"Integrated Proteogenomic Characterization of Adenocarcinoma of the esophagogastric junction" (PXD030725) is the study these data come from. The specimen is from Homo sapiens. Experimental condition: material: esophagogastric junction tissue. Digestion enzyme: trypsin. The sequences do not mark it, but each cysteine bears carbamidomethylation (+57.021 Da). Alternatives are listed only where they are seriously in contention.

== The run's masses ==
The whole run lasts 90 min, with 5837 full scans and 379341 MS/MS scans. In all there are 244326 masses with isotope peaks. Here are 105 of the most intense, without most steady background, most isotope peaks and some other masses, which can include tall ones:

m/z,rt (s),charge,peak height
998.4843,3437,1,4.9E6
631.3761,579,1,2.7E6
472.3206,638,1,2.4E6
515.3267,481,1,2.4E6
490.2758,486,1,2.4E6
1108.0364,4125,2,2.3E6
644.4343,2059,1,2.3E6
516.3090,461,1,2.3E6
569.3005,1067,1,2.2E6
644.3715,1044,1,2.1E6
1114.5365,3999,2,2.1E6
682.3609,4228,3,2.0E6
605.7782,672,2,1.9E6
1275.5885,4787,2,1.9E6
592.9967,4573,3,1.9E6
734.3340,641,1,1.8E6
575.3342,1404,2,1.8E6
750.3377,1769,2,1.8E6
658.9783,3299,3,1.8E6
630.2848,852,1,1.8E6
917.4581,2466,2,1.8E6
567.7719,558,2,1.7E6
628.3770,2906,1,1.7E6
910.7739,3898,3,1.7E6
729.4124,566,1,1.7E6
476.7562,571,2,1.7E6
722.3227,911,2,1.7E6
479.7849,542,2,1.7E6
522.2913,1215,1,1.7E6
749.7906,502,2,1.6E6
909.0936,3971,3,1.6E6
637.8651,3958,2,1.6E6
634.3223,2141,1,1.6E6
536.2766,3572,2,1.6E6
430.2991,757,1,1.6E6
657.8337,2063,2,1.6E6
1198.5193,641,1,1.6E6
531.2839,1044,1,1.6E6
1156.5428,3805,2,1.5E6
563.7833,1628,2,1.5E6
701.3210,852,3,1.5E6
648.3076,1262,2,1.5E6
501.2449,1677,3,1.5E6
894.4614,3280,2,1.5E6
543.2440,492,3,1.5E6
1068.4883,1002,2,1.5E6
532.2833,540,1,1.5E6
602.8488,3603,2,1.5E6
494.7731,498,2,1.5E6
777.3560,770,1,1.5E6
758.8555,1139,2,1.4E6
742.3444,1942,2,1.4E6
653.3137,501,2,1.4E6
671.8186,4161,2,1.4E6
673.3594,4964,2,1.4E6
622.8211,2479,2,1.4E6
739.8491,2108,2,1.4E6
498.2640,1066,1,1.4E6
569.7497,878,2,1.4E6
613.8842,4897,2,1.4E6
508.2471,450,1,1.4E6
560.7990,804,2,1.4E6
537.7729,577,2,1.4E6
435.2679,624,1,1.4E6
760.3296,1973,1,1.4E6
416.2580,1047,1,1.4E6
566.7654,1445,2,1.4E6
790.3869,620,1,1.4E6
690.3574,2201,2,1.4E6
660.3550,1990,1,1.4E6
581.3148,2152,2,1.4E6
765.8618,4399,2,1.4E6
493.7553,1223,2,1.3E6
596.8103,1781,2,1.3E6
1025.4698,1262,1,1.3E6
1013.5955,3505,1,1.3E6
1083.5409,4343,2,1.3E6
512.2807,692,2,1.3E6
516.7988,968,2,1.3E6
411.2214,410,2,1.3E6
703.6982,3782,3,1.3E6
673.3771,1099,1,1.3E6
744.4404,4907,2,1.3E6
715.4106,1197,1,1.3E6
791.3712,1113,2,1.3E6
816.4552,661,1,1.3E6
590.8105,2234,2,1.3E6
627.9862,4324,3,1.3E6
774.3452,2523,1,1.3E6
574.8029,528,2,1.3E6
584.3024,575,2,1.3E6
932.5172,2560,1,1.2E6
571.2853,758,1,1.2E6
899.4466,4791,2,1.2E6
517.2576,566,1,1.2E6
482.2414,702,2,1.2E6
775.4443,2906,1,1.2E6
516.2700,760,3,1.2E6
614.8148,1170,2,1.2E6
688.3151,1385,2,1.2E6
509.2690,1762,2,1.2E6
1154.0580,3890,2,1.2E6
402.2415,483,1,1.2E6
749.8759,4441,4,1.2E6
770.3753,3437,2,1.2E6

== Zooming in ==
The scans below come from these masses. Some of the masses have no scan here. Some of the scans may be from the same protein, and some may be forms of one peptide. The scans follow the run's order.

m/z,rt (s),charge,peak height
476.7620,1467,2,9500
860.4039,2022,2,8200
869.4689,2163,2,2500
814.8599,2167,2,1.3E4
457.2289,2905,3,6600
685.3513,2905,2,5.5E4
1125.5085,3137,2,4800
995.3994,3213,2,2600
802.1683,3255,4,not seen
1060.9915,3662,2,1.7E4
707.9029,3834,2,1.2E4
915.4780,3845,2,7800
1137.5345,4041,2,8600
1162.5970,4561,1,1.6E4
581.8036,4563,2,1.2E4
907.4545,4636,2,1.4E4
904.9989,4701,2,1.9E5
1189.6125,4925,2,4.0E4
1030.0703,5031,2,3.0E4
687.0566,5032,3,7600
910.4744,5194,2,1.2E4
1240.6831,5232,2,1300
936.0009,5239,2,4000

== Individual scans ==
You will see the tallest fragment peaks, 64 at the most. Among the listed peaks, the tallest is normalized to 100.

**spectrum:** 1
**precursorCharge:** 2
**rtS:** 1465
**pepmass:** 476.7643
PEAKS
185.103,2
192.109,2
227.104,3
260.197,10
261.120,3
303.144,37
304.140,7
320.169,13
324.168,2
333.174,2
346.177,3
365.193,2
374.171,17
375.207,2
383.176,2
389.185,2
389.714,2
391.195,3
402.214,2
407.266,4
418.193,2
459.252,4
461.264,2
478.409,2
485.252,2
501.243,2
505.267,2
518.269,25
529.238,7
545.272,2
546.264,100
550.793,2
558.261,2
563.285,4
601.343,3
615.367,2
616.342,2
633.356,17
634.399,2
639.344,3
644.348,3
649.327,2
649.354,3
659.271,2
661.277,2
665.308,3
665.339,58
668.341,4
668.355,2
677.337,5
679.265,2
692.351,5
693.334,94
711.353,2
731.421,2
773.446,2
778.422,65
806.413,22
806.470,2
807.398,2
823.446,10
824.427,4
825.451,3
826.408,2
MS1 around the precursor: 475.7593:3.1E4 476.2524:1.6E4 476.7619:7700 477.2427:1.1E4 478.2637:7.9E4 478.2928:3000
Matched peaks: 260.197: y2, 407.266: y3, 633.356: y5, 320.169: b2, 546.264: b4, 693.334: b5, 806.413: b6, 303.144: b2-NH3, 529.238: b4-NH3, 518.269: a4, 665.339: a5, 778.422: a6, 374.171: internal PEF
Putative peptide: YRPEFLK [0.85]

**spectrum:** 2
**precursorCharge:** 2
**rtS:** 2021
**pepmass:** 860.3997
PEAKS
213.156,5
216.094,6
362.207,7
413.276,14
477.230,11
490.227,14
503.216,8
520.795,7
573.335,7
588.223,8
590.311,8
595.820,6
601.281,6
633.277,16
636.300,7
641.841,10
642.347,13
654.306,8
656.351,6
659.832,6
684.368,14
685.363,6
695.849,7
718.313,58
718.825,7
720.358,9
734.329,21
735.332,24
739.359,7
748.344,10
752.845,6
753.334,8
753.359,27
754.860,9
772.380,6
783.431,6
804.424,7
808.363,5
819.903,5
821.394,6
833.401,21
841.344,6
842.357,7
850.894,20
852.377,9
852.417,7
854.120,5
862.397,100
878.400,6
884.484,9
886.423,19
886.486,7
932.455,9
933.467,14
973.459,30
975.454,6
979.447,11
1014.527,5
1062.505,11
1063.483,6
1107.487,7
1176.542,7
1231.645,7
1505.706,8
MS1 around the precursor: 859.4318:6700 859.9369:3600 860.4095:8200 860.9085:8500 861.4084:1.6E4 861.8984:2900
Matched peaks: 684.368: y7, 783.431: y8, 884.484: y9, 490.227: b4, 216.094: a2
Putative peptide: DQFVCGETVPAPSANK [0.90]

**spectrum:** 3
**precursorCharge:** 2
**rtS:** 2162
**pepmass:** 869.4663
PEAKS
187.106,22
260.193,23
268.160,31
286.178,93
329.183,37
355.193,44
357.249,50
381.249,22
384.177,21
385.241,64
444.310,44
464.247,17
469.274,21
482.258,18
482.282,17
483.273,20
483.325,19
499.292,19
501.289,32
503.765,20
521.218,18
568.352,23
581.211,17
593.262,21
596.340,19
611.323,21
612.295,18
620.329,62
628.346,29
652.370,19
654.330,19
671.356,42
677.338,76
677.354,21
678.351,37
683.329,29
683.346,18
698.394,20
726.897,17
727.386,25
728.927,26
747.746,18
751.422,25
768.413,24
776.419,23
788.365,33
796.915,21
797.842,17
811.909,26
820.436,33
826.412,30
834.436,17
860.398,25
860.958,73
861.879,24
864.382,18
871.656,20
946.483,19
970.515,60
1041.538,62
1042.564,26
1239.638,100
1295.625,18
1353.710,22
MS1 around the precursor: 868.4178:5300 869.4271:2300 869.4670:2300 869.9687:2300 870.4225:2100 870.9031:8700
Matched peaks: 260.193: y2, 444.310: y4, 970.515: y8, 1041.538: y9, 1239.638: y11, 620.329: y11++, 1353.710: y12, 677.354: y12++, 726.897: y13++, 776.419: y14++, 187.106: b2, 286.178: b3, 385.241: b4, 499.292: b5, 596.340: b6, 768.413: b8, 683.329: b13++, 611.323: y11-H2O++, 482.258: b5-NH3, 357.249: a4, 860.958: precursor-NH3++
Putative peptide: VSVVNPTAQCTHALLK [0.99]

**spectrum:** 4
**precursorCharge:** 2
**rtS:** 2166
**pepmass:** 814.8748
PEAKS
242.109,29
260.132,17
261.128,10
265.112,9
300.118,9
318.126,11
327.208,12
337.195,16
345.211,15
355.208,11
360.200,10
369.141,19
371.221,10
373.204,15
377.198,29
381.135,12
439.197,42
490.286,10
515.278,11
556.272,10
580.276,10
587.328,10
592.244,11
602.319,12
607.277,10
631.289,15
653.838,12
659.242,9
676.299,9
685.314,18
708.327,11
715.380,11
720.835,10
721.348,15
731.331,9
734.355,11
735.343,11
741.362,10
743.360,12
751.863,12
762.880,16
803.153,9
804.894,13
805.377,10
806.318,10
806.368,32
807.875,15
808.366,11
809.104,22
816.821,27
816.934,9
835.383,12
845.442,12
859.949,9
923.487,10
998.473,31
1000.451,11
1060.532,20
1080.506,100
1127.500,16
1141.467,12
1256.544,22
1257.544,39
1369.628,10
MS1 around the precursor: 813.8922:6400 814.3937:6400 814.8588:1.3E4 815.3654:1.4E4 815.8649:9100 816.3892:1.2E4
Matched peaks: 377.198: y3, 490.286: y4, 721.348: y6, 835.383: y7, 998.473: y8, 1127.500: y9, 1256.544: y10, 1369.628: y11, 685.314: y11++, 720.835: y12++, 373.204: b4, 631.289: b6, 242.109: b3-H2O, 345.211: a4, 806.368: precursor-NH3++
Putative peptide: STAIEEYNCALTEK [0.99]

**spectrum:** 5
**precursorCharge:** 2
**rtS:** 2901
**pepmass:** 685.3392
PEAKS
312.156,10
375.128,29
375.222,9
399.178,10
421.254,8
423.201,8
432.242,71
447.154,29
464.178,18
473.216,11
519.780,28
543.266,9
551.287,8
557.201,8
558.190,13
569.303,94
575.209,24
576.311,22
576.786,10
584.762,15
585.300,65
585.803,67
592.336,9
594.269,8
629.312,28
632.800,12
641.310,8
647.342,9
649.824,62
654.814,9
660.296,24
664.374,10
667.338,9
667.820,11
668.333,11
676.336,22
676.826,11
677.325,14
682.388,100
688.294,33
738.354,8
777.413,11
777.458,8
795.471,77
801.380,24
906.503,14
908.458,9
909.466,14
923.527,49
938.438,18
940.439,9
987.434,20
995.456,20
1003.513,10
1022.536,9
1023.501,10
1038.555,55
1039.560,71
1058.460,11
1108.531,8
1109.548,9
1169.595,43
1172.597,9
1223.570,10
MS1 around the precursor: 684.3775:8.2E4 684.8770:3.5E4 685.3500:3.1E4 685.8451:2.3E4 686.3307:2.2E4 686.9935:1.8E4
Matched peaks: 375.222: y3, 432.242: y4, 569.303: y5, 682.388: y6, 795.471: y7, 923.527: y8, 1038.555: y9, 519.780: y9++, 1169.595: y10, 585.300: y10++, 649.824: y11++, 447.154: b4, 575.209: b5, 688.294: b6, 801.380: b7, 938.438: b8, 995.456: b9, 1108.531: b10, 1223.570: b11, 551.287: y5-H2O, 664.374: y6-H2O, 777.458: y7-H2O, 906.503: y8-NH3, 576.786: y10-NH3++, 641.310: y11-NH3++, 557.201: b5-H2O, 558.190: b5-NH3, 660.296: a6, 676.336: precursor-H2O++, 676.826: precursor-NH3++, 421.254: internal ILHG, 585.803: y10++ isotope, 677.325: precursor-NH3++ isotope, 1039.560: y9 isotope
Putative peptide: AEMDQILHGLDK [0.99]

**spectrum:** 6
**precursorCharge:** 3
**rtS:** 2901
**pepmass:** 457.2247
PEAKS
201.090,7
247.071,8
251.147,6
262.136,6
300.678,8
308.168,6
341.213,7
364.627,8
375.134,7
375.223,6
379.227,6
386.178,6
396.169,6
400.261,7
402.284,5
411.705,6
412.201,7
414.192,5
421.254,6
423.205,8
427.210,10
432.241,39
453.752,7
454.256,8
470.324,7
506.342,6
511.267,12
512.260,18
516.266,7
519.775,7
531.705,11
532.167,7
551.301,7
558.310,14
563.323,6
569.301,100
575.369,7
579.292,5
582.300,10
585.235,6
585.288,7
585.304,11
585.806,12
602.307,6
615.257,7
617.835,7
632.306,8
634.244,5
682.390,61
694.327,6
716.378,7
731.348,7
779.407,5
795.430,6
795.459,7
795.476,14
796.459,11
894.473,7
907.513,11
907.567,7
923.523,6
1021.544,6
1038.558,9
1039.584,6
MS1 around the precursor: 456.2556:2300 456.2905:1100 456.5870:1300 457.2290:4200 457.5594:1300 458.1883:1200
Same neutral mass as scan 5, at another charge and at about the same time. Shared peaks include scan 5's y4, y5, y6, y7, y8, y9, y9++ and y10++.
Matched peaks: 262.136: y2, 375.223: y3, 432.241: y4, 569.301: y5, 682.390: y6, 795.476: y7, 923.523: y8, 1038.558: y9, 519.775: y9++, 585.304: y10++, 201.090: b2, 551.301: y5-H2O, 453.752: y8-NH3++, 1021.544: y9-NH3, 511.267: y9-NH3++, 251.147: internal LH, 308.168: internal LHG, 375.134: internal MDQ, 421.254: internal ILHG, 454.256: y8-NH3++ isotope, 585.806: y10++ isotope
Putative peptide: AEMDQILHGLDK [0.99]

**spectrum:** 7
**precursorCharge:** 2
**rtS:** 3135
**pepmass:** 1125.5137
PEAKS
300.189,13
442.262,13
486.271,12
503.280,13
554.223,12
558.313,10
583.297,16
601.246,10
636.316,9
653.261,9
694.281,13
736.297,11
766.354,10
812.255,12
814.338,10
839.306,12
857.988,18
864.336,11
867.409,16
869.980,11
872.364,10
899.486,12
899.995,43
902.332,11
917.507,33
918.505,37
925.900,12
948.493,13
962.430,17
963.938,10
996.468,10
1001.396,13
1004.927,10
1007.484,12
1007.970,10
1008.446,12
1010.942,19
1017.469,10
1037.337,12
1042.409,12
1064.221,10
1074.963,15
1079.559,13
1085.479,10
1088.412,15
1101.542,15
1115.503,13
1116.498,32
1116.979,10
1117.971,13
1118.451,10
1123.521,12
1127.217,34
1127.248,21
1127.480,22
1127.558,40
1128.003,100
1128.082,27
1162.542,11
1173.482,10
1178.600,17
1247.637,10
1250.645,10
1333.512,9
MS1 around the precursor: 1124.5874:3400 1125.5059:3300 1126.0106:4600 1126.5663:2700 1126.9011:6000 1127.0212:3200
Matched peaks: 917.507: y8, 601.246: b5, 902.332: b8, 1001.396: b9, 1173.482: b11, 1333.512: b12, 1116.498: precursor-H2O++, 918.505: y8 isotope
Putative peptide: EDLENGEDVATCPSCSLIIK [0.90]

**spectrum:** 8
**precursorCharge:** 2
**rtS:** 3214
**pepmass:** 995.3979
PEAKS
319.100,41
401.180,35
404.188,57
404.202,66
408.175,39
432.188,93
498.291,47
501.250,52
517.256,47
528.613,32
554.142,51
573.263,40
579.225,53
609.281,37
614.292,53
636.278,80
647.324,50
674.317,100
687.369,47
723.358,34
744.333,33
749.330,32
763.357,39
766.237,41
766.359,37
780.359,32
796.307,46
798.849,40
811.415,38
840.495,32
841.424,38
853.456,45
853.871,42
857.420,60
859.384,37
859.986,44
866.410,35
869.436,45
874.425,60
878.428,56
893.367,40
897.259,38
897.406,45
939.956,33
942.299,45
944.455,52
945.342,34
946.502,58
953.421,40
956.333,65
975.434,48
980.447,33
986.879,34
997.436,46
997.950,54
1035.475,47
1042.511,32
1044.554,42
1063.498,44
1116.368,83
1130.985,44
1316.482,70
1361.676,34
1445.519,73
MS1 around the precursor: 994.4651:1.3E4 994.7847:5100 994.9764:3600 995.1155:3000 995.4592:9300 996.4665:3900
Matched peaks: 636.278: y5, 796.307: y6, 956.333: y7, 1116.368: y8, 1316.482: y10, 1445.519: y11, 432.188: b4, 674.317: b6, 874.425: b8, 986.879: precursor-NH3++
Putative peptide: TCGLLESLCCCTECAR [0.90]

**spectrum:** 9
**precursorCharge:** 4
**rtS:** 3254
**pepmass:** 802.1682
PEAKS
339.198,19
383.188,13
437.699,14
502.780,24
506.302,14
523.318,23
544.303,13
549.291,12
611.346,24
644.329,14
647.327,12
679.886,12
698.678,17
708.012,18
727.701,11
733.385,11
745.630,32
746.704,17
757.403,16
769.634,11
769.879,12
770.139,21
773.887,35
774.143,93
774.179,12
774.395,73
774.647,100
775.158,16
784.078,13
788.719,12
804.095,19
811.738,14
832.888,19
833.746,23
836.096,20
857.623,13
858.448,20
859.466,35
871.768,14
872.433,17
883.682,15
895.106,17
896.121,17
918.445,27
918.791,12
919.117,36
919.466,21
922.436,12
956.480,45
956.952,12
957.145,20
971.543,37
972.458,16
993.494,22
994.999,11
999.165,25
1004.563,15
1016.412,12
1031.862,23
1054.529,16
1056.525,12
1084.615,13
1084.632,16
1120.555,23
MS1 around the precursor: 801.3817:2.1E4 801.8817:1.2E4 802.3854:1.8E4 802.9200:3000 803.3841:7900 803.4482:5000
Matched peaks: 644.329: y5, 757.403: y6, 858.448: y7, 971.543: y8, 1084.632: y9, 611.346: y10++, 679.886: y11++, 833.746: y20+++, 895.106: y22+++, 918.791: y23+++, 956.480: y24+++, 999.165: y25+++, 773.887: y26++++, 339.198: b3, 523.318: b5, 708.012: b18+++, 919.466: b24+++, 506.302: b5-NH3, 774.143: y26++++ isotope, 774.395: y26++++ 2nd isotope, 774.647: y26++++ 3rd isotope
Putative peptide: LPQLAAIHHNNCMYIAHHLLTLGHQFR [0.99]

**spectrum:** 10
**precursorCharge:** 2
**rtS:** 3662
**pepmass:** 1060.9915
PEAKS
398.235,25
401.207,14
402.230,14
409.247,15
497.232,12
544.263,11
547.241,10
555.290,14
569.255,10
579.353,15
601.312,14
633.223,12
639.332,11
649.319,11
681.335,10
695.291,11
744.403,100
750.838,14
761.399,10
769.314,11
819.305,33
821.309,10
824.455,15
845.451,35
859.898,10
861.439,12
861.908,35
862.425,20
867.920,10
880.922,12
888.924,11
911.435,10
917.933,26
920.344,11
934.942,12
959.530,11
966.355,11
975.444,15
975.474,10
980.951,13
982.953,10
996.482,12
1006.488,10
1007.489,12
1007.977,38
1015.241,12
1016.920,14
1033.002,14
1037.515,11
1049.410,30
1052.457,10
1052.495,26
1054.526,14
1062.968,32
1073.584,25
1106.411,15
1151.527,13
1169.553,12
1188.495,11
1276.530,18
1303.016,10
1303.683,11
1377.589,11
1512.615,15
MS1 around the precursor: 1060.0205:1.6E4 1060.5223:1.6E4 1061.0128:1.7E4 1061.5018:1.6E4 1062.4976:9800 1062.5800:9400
Matched peaks: 401.207: y3, 744.403: y6, 845.451: y7, 601.312: y11++, 917.933: y16++, 633.223: b6, 819.305: b7, 920.344: b8, 1049.410: b9, 1106.411: b10, 1276.530: b12, 1377.589: b13, 1052.457: precursor-NH3++
Putative peptide: TGQGCEWTEGGITPVFEPR [0.99]

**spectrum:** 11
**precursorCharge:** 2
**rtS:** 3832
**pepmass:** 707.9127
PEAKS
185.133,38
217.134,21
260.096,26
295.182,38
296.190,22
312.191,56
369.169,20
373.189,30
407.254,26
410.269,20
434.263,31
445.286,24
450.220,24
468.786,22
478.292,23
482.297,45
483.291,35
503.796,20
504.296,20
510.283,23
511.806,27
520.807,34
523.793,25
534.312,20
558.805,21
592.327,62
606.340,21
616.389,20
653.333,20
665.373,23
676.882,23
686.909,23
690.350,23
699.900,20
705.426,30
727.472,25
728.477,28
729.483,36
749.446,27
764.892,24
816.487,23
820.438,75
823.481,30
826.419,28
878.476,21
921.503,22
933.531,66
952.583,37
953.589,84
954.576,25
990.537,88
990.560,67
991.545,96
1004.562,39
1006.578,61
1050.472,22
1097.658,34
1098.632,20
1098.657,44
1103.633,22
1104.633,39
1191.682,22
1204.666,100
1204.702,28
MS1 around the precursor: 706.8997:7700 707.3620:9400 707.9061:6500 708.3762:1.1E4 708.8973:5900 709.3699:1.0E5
Matched peaks: 434.263: y4, 592.327: y6, 705.426: y7, 820.438: y8, 933.531: y9, 990.537: y10, 1103.633: y11, 1204.666: y12, 312.191: b3, 482.297: b5, 823.481: b8, 991.545: y10 isotope
Putative peptide: PITLGIDLGTTSVK [0.99]

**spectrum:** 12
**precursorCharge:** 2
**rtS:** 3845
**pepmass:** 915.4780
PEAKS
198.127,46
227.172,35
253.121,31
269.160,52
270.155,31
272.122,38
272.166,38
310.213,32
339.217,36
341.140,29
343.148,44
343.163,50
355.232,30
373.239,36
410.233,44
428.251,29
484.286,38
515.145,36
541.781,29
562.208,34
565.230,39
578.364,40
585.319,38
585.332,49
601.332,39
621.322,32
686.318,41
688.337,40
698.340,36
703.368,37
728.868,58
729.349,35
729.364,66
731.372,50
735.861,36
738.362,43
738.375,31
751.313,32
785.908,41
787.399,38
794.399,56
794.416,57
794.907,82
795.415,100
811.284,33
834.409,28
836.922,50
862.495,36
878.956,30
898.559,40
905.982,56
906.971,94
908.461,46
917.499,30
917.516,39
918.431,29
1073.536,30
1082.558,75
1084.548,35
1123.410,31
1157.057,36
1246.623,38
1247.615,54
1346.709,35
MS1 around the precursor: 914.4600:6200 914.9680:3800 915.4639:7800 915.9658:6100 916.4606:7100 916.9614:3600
Matched peaks: no ion series assigned
Putative peptide: no confident match

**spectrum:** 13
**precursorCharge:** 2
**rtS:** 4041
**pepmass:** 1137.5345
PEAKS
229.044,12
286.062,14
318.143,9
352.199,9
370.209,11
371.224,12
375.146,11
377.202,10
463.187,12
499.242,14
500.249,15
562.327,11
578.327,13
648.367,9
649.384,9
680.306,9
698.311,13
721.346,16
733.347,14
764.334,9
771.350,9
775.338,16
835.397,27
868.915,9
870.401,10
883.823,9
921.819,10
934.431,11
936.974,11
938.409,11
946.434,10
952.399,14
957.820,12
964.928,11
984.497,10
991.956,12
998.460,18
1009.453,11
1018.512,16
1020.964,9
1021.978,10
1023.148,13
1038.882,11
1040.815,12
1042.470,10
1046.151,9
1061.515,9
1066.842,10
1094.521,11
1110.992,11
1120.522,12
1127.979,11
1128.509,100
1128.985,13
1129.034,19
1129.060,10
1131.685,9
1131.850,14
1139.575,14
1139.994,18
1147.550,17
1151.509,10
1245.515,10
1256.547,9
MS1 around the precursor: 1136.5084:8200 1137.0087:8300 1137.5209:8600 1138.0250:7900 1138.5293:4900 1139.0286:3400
Against scan 4, the neutral mass is about 645.32 Da heavier. The peaks in common include scan 4's y3, y6, y7, y8 and y10. Shifted by that mass: scan 4's b4 to 1018.512 (b9 here).
Matched peaks: 377.202: y3, 721.346: y6, 835.397: y7, 998.460: y8, 1256.547: y10, 771.350: y13++, 370.209: b3, 499.242: b4, 733.347: b6, 1018.512: b9, 1147.550: b10, 352.199: b3-H2O, 1128.509: precursor-H2O++, 1129.034: precursor-NH3++
Putative peptide: QLQEFSTAIEEYNCALTEK [0.98]

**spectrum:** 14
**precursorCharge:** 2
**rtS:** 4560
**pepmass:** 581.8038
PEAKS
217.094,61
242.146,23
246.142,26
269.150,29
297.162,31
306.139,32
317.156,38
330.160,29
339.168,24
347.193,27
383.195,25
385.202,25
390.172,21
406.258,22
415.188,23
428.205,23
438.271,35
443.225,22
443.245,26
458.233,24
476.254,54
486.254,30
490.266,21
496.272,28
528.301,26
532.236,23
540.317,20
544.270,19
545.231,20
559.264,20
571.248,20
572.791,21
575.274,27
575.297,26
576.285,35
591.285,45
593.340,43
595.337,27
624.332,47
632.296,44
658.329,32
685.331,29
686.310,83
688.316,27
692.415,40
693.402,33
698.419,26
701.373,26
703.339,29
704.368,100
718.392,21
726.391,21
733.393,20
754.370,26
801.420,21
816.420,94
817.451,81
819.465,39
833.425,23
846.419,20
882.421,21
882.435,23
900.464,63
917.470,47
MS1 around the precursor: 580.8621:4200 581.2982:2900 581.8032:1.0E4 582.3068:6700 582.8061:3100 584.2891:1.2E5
Matched peaks: 246.142: y2, 347.193: y3, 428.205: b4, 575.274: b5, 632.296: b6, 703.339: b7, 816.420: b8, 917.470: b9, 330.160: y3-NH3, 443.245: y4-NH3, 685.331: b7-H2O, 686.310: b7-NH3, 900.464: b9-NH3, 572.791: precursor-H2O++, 242.146: internal GAI, 390.172: internal NFGA
Putative peptide: AELNFGAITLN [0.99]

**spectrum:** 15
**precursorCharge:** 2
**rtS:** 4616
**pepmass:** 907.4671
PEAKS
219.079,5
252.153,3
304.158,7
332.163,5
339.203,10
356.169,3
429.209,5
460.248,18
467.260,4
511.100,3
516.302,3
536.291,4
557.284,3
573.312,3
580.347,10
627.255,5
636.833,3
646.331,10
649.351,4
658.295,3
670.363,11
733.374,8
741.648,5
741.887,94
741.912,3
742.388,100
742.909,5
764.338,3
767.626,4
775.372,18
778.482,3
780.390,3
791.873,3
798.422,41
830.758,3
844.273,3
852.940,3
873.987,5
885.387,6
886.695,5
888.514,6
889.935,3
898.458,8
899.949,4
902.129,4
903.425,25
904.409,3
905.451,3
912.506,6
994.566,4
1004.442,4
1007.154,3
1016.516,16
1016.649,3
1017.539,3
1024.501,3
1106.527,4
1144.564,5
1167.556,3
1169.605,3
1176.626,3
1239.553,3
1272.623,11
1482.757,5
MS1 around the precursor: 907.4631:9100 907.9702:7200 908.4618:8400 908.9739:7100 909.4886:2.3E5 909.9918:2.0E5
Matched peaks: 304.158: y2, 460.248: y4, 646.331: y5, 775.372: y6, 903.425: y7, 1016.516: y8, 1144.564: y9, 1272.623: y10, 1482.757: y12, 741.887: y12++, 219.079: b2, 332.163: b3, 429.209: b4, 670.363: b6, 798.422: b7, 733.374: y12-NH3++, 898.458: precursor-H2O++, 339.203: internal PIQ, 467.260: internal PIQQ, 580.347: internal PIQQL, 742.388: y12++ isotope
Putative peptide: SMLPIQQLQEWGVER [0.99]

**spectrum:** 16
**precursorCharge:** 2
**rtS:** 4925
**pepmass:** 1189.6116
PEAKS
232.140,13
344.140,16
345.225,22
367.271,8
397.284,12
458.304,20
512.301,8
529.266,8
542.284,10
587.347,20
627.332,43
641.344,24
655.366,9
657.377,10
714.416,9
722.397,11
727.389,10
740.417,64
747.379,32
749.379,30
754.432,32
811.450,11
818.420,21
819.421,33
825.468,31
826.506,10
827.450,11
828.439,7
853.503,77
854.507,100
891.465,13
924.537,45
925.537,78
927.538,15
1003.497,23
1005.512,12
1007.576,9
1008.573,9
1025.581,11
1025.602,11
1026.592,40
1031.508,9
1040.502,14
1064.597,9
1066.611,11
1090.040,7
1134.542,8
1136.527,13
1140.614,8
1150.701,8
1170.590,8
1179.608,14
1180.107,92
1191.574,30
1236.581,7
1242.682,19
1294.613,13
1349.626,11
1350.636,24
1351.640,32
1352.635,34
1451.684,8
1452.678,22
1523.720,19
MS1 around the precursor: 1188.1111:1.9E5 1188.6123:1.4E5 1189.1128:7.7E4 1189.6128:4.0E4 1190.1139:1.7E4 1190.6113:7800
Matched peaks: 747.379: y6, 818.420: y7, 1170.590: y11, 754.432: y7-CH4SO
Putative peptide: LQARAPNPTATSPPASAPRTAM(+15.99)R [0.30]

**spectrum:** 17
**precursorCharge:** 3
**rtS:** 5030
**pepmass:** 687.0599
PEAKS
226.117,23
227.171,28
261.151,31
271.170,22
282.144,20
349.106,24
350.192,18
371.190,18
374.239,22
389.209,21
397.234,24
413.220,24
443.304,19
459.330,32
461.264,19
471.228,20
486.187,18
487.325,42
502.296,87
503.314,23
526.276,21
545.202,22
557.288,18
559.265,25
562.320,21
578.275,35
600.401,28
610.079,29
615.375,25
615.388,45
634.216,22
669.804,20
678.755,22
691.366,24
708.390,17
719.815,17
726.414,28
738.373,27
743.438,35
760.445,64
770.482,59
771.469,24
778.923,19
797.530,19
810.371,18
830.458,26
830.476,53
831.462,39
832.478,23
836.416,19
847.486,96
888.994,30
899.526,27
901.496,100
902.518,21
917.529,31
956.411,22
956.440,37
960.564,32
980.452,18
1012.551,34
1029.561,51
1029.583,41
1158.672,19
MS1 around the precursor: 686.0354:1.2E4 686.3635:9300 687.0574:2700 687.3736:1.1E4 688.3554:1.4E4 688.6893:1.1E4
Matched peaks: 261.151: y2, 389.209: y3, 502.296: y4, 615.388: y5, 743.438: y6, 830.476: y7, 901.496: y8, 1029.561: y9, 227.171: b2, 487.325: b4, 600.401: b5, 917.529: b8, 1158.672: b10, 726.414: y6-NH3, 1012.551: y9-NH3, 770.482: b7-H2O, 899.526: b8-H2O, 459.330: a4, 371.190: internal ELQ, 374.239: internal LLF
Putative peptide: LLLFLSTELQASQILQNK [0.99]

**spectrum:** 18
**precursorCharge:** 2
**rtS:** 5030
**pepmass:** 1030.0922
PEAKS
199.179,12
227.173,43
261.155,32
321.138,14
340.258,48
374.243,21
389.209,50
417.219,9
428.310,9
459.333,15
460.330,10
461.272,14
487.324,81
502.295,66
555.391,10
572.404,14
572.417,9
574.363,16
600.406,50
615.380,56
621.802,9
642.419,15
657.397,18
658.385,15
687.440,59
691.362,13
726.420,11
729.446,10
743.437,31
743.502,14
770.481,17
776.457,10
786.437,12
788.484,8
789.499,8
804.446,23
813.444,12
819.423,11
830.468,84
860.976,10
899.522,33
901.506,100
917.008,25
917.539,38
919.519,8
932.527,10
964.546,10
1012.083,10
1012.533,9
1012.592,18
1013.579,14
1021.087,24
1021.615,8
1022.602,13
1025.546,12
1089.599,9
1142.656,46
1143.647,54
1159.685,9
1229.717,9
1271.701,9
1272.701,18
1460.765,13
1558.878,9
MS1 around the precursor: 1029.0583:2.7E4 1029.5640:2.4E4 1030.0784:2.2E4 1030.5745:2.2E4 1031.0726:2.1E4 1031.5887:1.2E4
Same neutral mass as scan 17, at another charge and at about the same time. Shared peaks include that scan's b8, y2, y3, y4, y5, y6, y7 and y8.
Matched peaks: 261.155: y2, 389.209: y3, 502.295: y4, 615.380: y5, 743.437: y6, 830.468: y7, 901.506: y8, 1142.656: y10, 1271.701: y11, 917.008: y16++, 227.173: b2, 340.258: b3, 487.324: b4, 600.406: b5, 687.440: b6, 788.484: b7, 917.539: b8, 1229.717: b11, 726.420: y6-NH3, 813.444: y7-NH3, 1012.533: y9-NH3, 964.546: y17-H2O++, 770.481: b7-H2O, 899.522: b8-H2O, 1012.592: b9-H2O, 199.179: a2, 459.333: a4, 572.417: a5, 1021.087: precursor-H2O++, 374.243: internal LLF, 461.272: internal LFLS
Putative peptide: LLLFLSTELQASQILQNK [0.99]

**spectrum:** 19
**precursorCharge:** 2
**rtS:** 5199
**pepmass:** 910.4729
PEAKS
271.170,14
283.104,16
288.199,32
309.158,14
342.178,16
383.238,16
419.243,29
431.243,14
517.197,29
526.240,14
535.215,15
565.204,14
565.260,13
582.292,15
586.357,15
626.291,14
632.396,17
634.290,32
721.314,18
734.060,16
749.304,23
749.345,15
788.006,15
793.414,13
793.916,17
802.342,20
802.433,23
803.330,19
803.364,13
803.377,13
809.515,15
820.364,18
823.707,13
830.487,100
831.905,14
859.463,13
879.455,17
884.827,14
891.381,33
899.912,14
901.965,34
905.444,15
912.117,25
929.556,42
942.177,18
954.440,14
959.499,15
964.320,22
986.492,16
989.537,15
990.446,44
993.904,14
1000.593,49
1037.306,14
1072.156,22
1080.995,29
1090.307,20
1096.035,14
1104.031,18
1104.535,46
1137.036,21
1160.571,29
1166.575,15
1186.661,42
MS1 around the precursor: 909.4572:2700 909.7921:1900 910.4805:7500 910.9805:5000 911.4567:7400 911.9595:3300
Matched peaks: 288.199: y2, 419.243: y3, 830.487: y8, 929.556: y9, 1000.593: y10, 1186.661: y12, 793.414: y16++, 535.215: b5, 634.290: b6, 749.304: b7, 891.381: b9, 990.446: b10, 517.197: b5-H2O, 802.342: b8-H2O, 803.330: b8-NH3, 721.314: a7, 901.965: precursor-NH3++, 793.916: y16++ isotope
Putative peptide: SFGQDVDAAVGAALVMLR [0.99]

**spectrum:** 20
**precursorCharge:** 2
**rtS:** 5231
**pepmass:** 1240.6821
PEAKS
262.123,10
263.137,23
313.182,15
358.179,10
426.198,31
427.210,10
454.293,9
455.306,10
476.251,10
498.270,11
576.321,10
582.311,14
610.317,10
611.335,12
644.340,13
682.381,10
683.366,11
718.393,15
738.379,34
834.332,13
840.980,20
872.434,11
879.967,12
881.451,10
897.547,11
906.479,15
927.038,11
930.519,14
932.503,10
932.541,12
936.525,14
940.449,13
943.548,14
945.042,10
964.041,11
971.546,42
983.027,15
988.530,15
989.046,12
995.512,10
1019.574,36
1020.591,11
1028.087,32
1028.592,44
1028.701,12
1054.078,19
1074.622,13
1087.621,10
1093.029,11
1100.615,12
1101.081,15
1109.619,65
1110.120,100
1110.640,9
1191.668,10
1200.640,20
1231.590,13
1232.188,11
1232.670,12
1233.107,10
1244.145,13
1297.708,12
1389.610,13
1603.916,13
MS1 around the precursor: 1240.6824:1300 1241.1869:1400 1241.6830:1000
Matched peaks: 263.137: y2, 426.198: y3, 610.317: y5, 738.379: y6, 936.525: y8, 454.293: b5, 682.381: b7, 971.546: b19++, 1028.087: b20++, 1109.619: b21++, 927.038: b18-H2O++, 1019.574: b20-NH3++, 1100.615: b21-H2O++, 1101.081: b21-NH3++, 1232.188: precursor-NH3++, 1028.592: b20++ isotope, 1110.120: b21++ isotope
Putative peptide: LAAVVNNLNTGQVLHVVQALYPF [0.75]

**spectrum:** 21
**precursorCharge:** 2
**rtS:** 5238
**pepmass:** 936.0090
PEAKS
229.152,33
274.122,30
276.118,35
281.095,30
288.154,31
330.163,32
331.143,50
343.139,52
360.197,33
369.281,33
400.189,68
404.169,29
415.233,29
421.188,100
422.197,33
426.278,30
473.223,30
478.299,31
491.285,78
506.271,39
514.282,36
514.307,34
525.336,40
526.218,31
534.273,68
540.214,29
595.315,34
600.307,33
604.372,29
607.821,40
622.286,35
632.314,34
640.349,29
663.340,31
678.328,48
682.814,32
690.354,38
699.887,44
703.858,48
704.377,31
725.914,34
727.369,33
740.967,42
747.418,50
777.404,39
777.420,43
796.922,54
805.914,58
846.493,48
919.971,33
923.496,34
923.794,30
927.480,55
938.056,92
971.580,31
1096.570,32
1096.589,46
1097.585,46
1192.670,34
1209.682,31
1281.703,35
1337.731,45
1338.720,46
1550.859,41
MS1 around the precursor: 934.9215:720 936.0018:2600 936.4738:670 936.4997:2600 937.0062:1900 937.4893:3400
Matched peaks: 491.285: y5, 604.372: y6, 846.493: y8, 1096.589: y10, 1209.682: y11, 1337.731: y13, 725.914: y14++, 805.914: y15++, 421.188: b3, 534.273: b4, 1550.859: b14, 415.233: y8-NH3++, 796.922: y15-H2O++, 927.480: precursor-NH3++, 330.163: internal SEL, 331.143: internal CIG, 1097.585: y10 isotope
Putative peptide: FICIGALYSELLAVSSK [0.99]

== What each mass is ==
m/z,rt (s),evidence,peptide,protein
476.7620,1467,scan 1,YRPEFLK,SHPK
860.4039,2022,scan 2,DQFVCGETVPAPSANK,DPH3
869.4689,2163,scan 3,VSVVNPTAQCTHALLK,GPC4
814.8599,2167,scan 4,STAIEEYNCALTEK,ZW10
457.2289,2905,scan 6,AEMDQILHGLDK,ASL
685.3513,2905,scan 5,AEMDQILHGLDK,ASL
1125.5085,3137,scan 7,EDLENGEDVATCPSCSLIIK,DPH3
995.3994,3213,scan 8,TCGLLESLCCCTECAR,UBR5
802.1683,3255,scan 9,LPQLAAIHHNNCMYIAHHLLTLGHQFR,ZW10
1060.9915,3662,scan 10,TGQGCEWTEGGITPVFEPR,SHPK
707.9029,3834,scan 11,PITLGIDLGTTSVK,SHPK
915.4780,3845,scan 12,unlabelled,-
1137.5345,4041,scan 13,QLQEFSTAIEEYNCALTEK,ZW10
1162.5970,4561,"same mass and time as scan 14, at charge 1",AELNFGAITLN,ASL
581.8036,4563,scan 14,AELNFGAITLN,ASL
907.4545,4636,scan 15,SMLPIQQLQEWGVER,SHPK
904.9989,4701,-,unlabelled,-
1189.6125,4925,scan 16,LQARAPNPTATSPPASAPRTAM(+15.99)R (only a guess),-
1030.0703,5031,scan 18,LLLFLSTELQASQILQNK,FAM98B
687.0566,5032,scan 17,LLLFLSTELQASQILQNK,FAM98B
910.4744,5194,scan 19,SFGQDVDAAVGAALVMLR,SHPK
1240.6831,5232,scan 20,LAAVVNNLNTGQVLHVVQALYPF (uncertain),"NCK1, if the peptide is right"
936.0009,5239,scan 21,FICIGALYSELLAVSSK,UBR5

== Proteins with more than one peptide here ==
- Scans 1, 10, 11, 15 and 19: 5 peptides of Sedoheptulokinase (SHPK, Q9UHJ6). These scans cover residues 5-18, 101-119, 164-170, 412-426 and 453-470 of its 478 residues.
- Scans 2 and 7: 2 peptides of Diphthamide biosynthesis protein 3 (DPH3, Q96FX2). These scans cover residues 37-56 and 62-77 of its 82 residues.
- Scans 4, 9 and 13: 3 peptides of Centromere/kinetochore protein zw10 homolog (ZW10, O43264). These scans cover residues 111-129 and 534-560 of its 779 residues.
- Scans 5, 6 and 14: 2 peptides of Argininosuccinate lyase (ASL, P04424). These scans cover residues 58-69 and 218-228 of its 464 residues.
- Scans 8 and 21: 2 peptides of E3 ubiquitin-protein ligase UBR5 (UBR5, O95071). These scans cover residues 371-387 and 1198-1213 of its 2799 residues.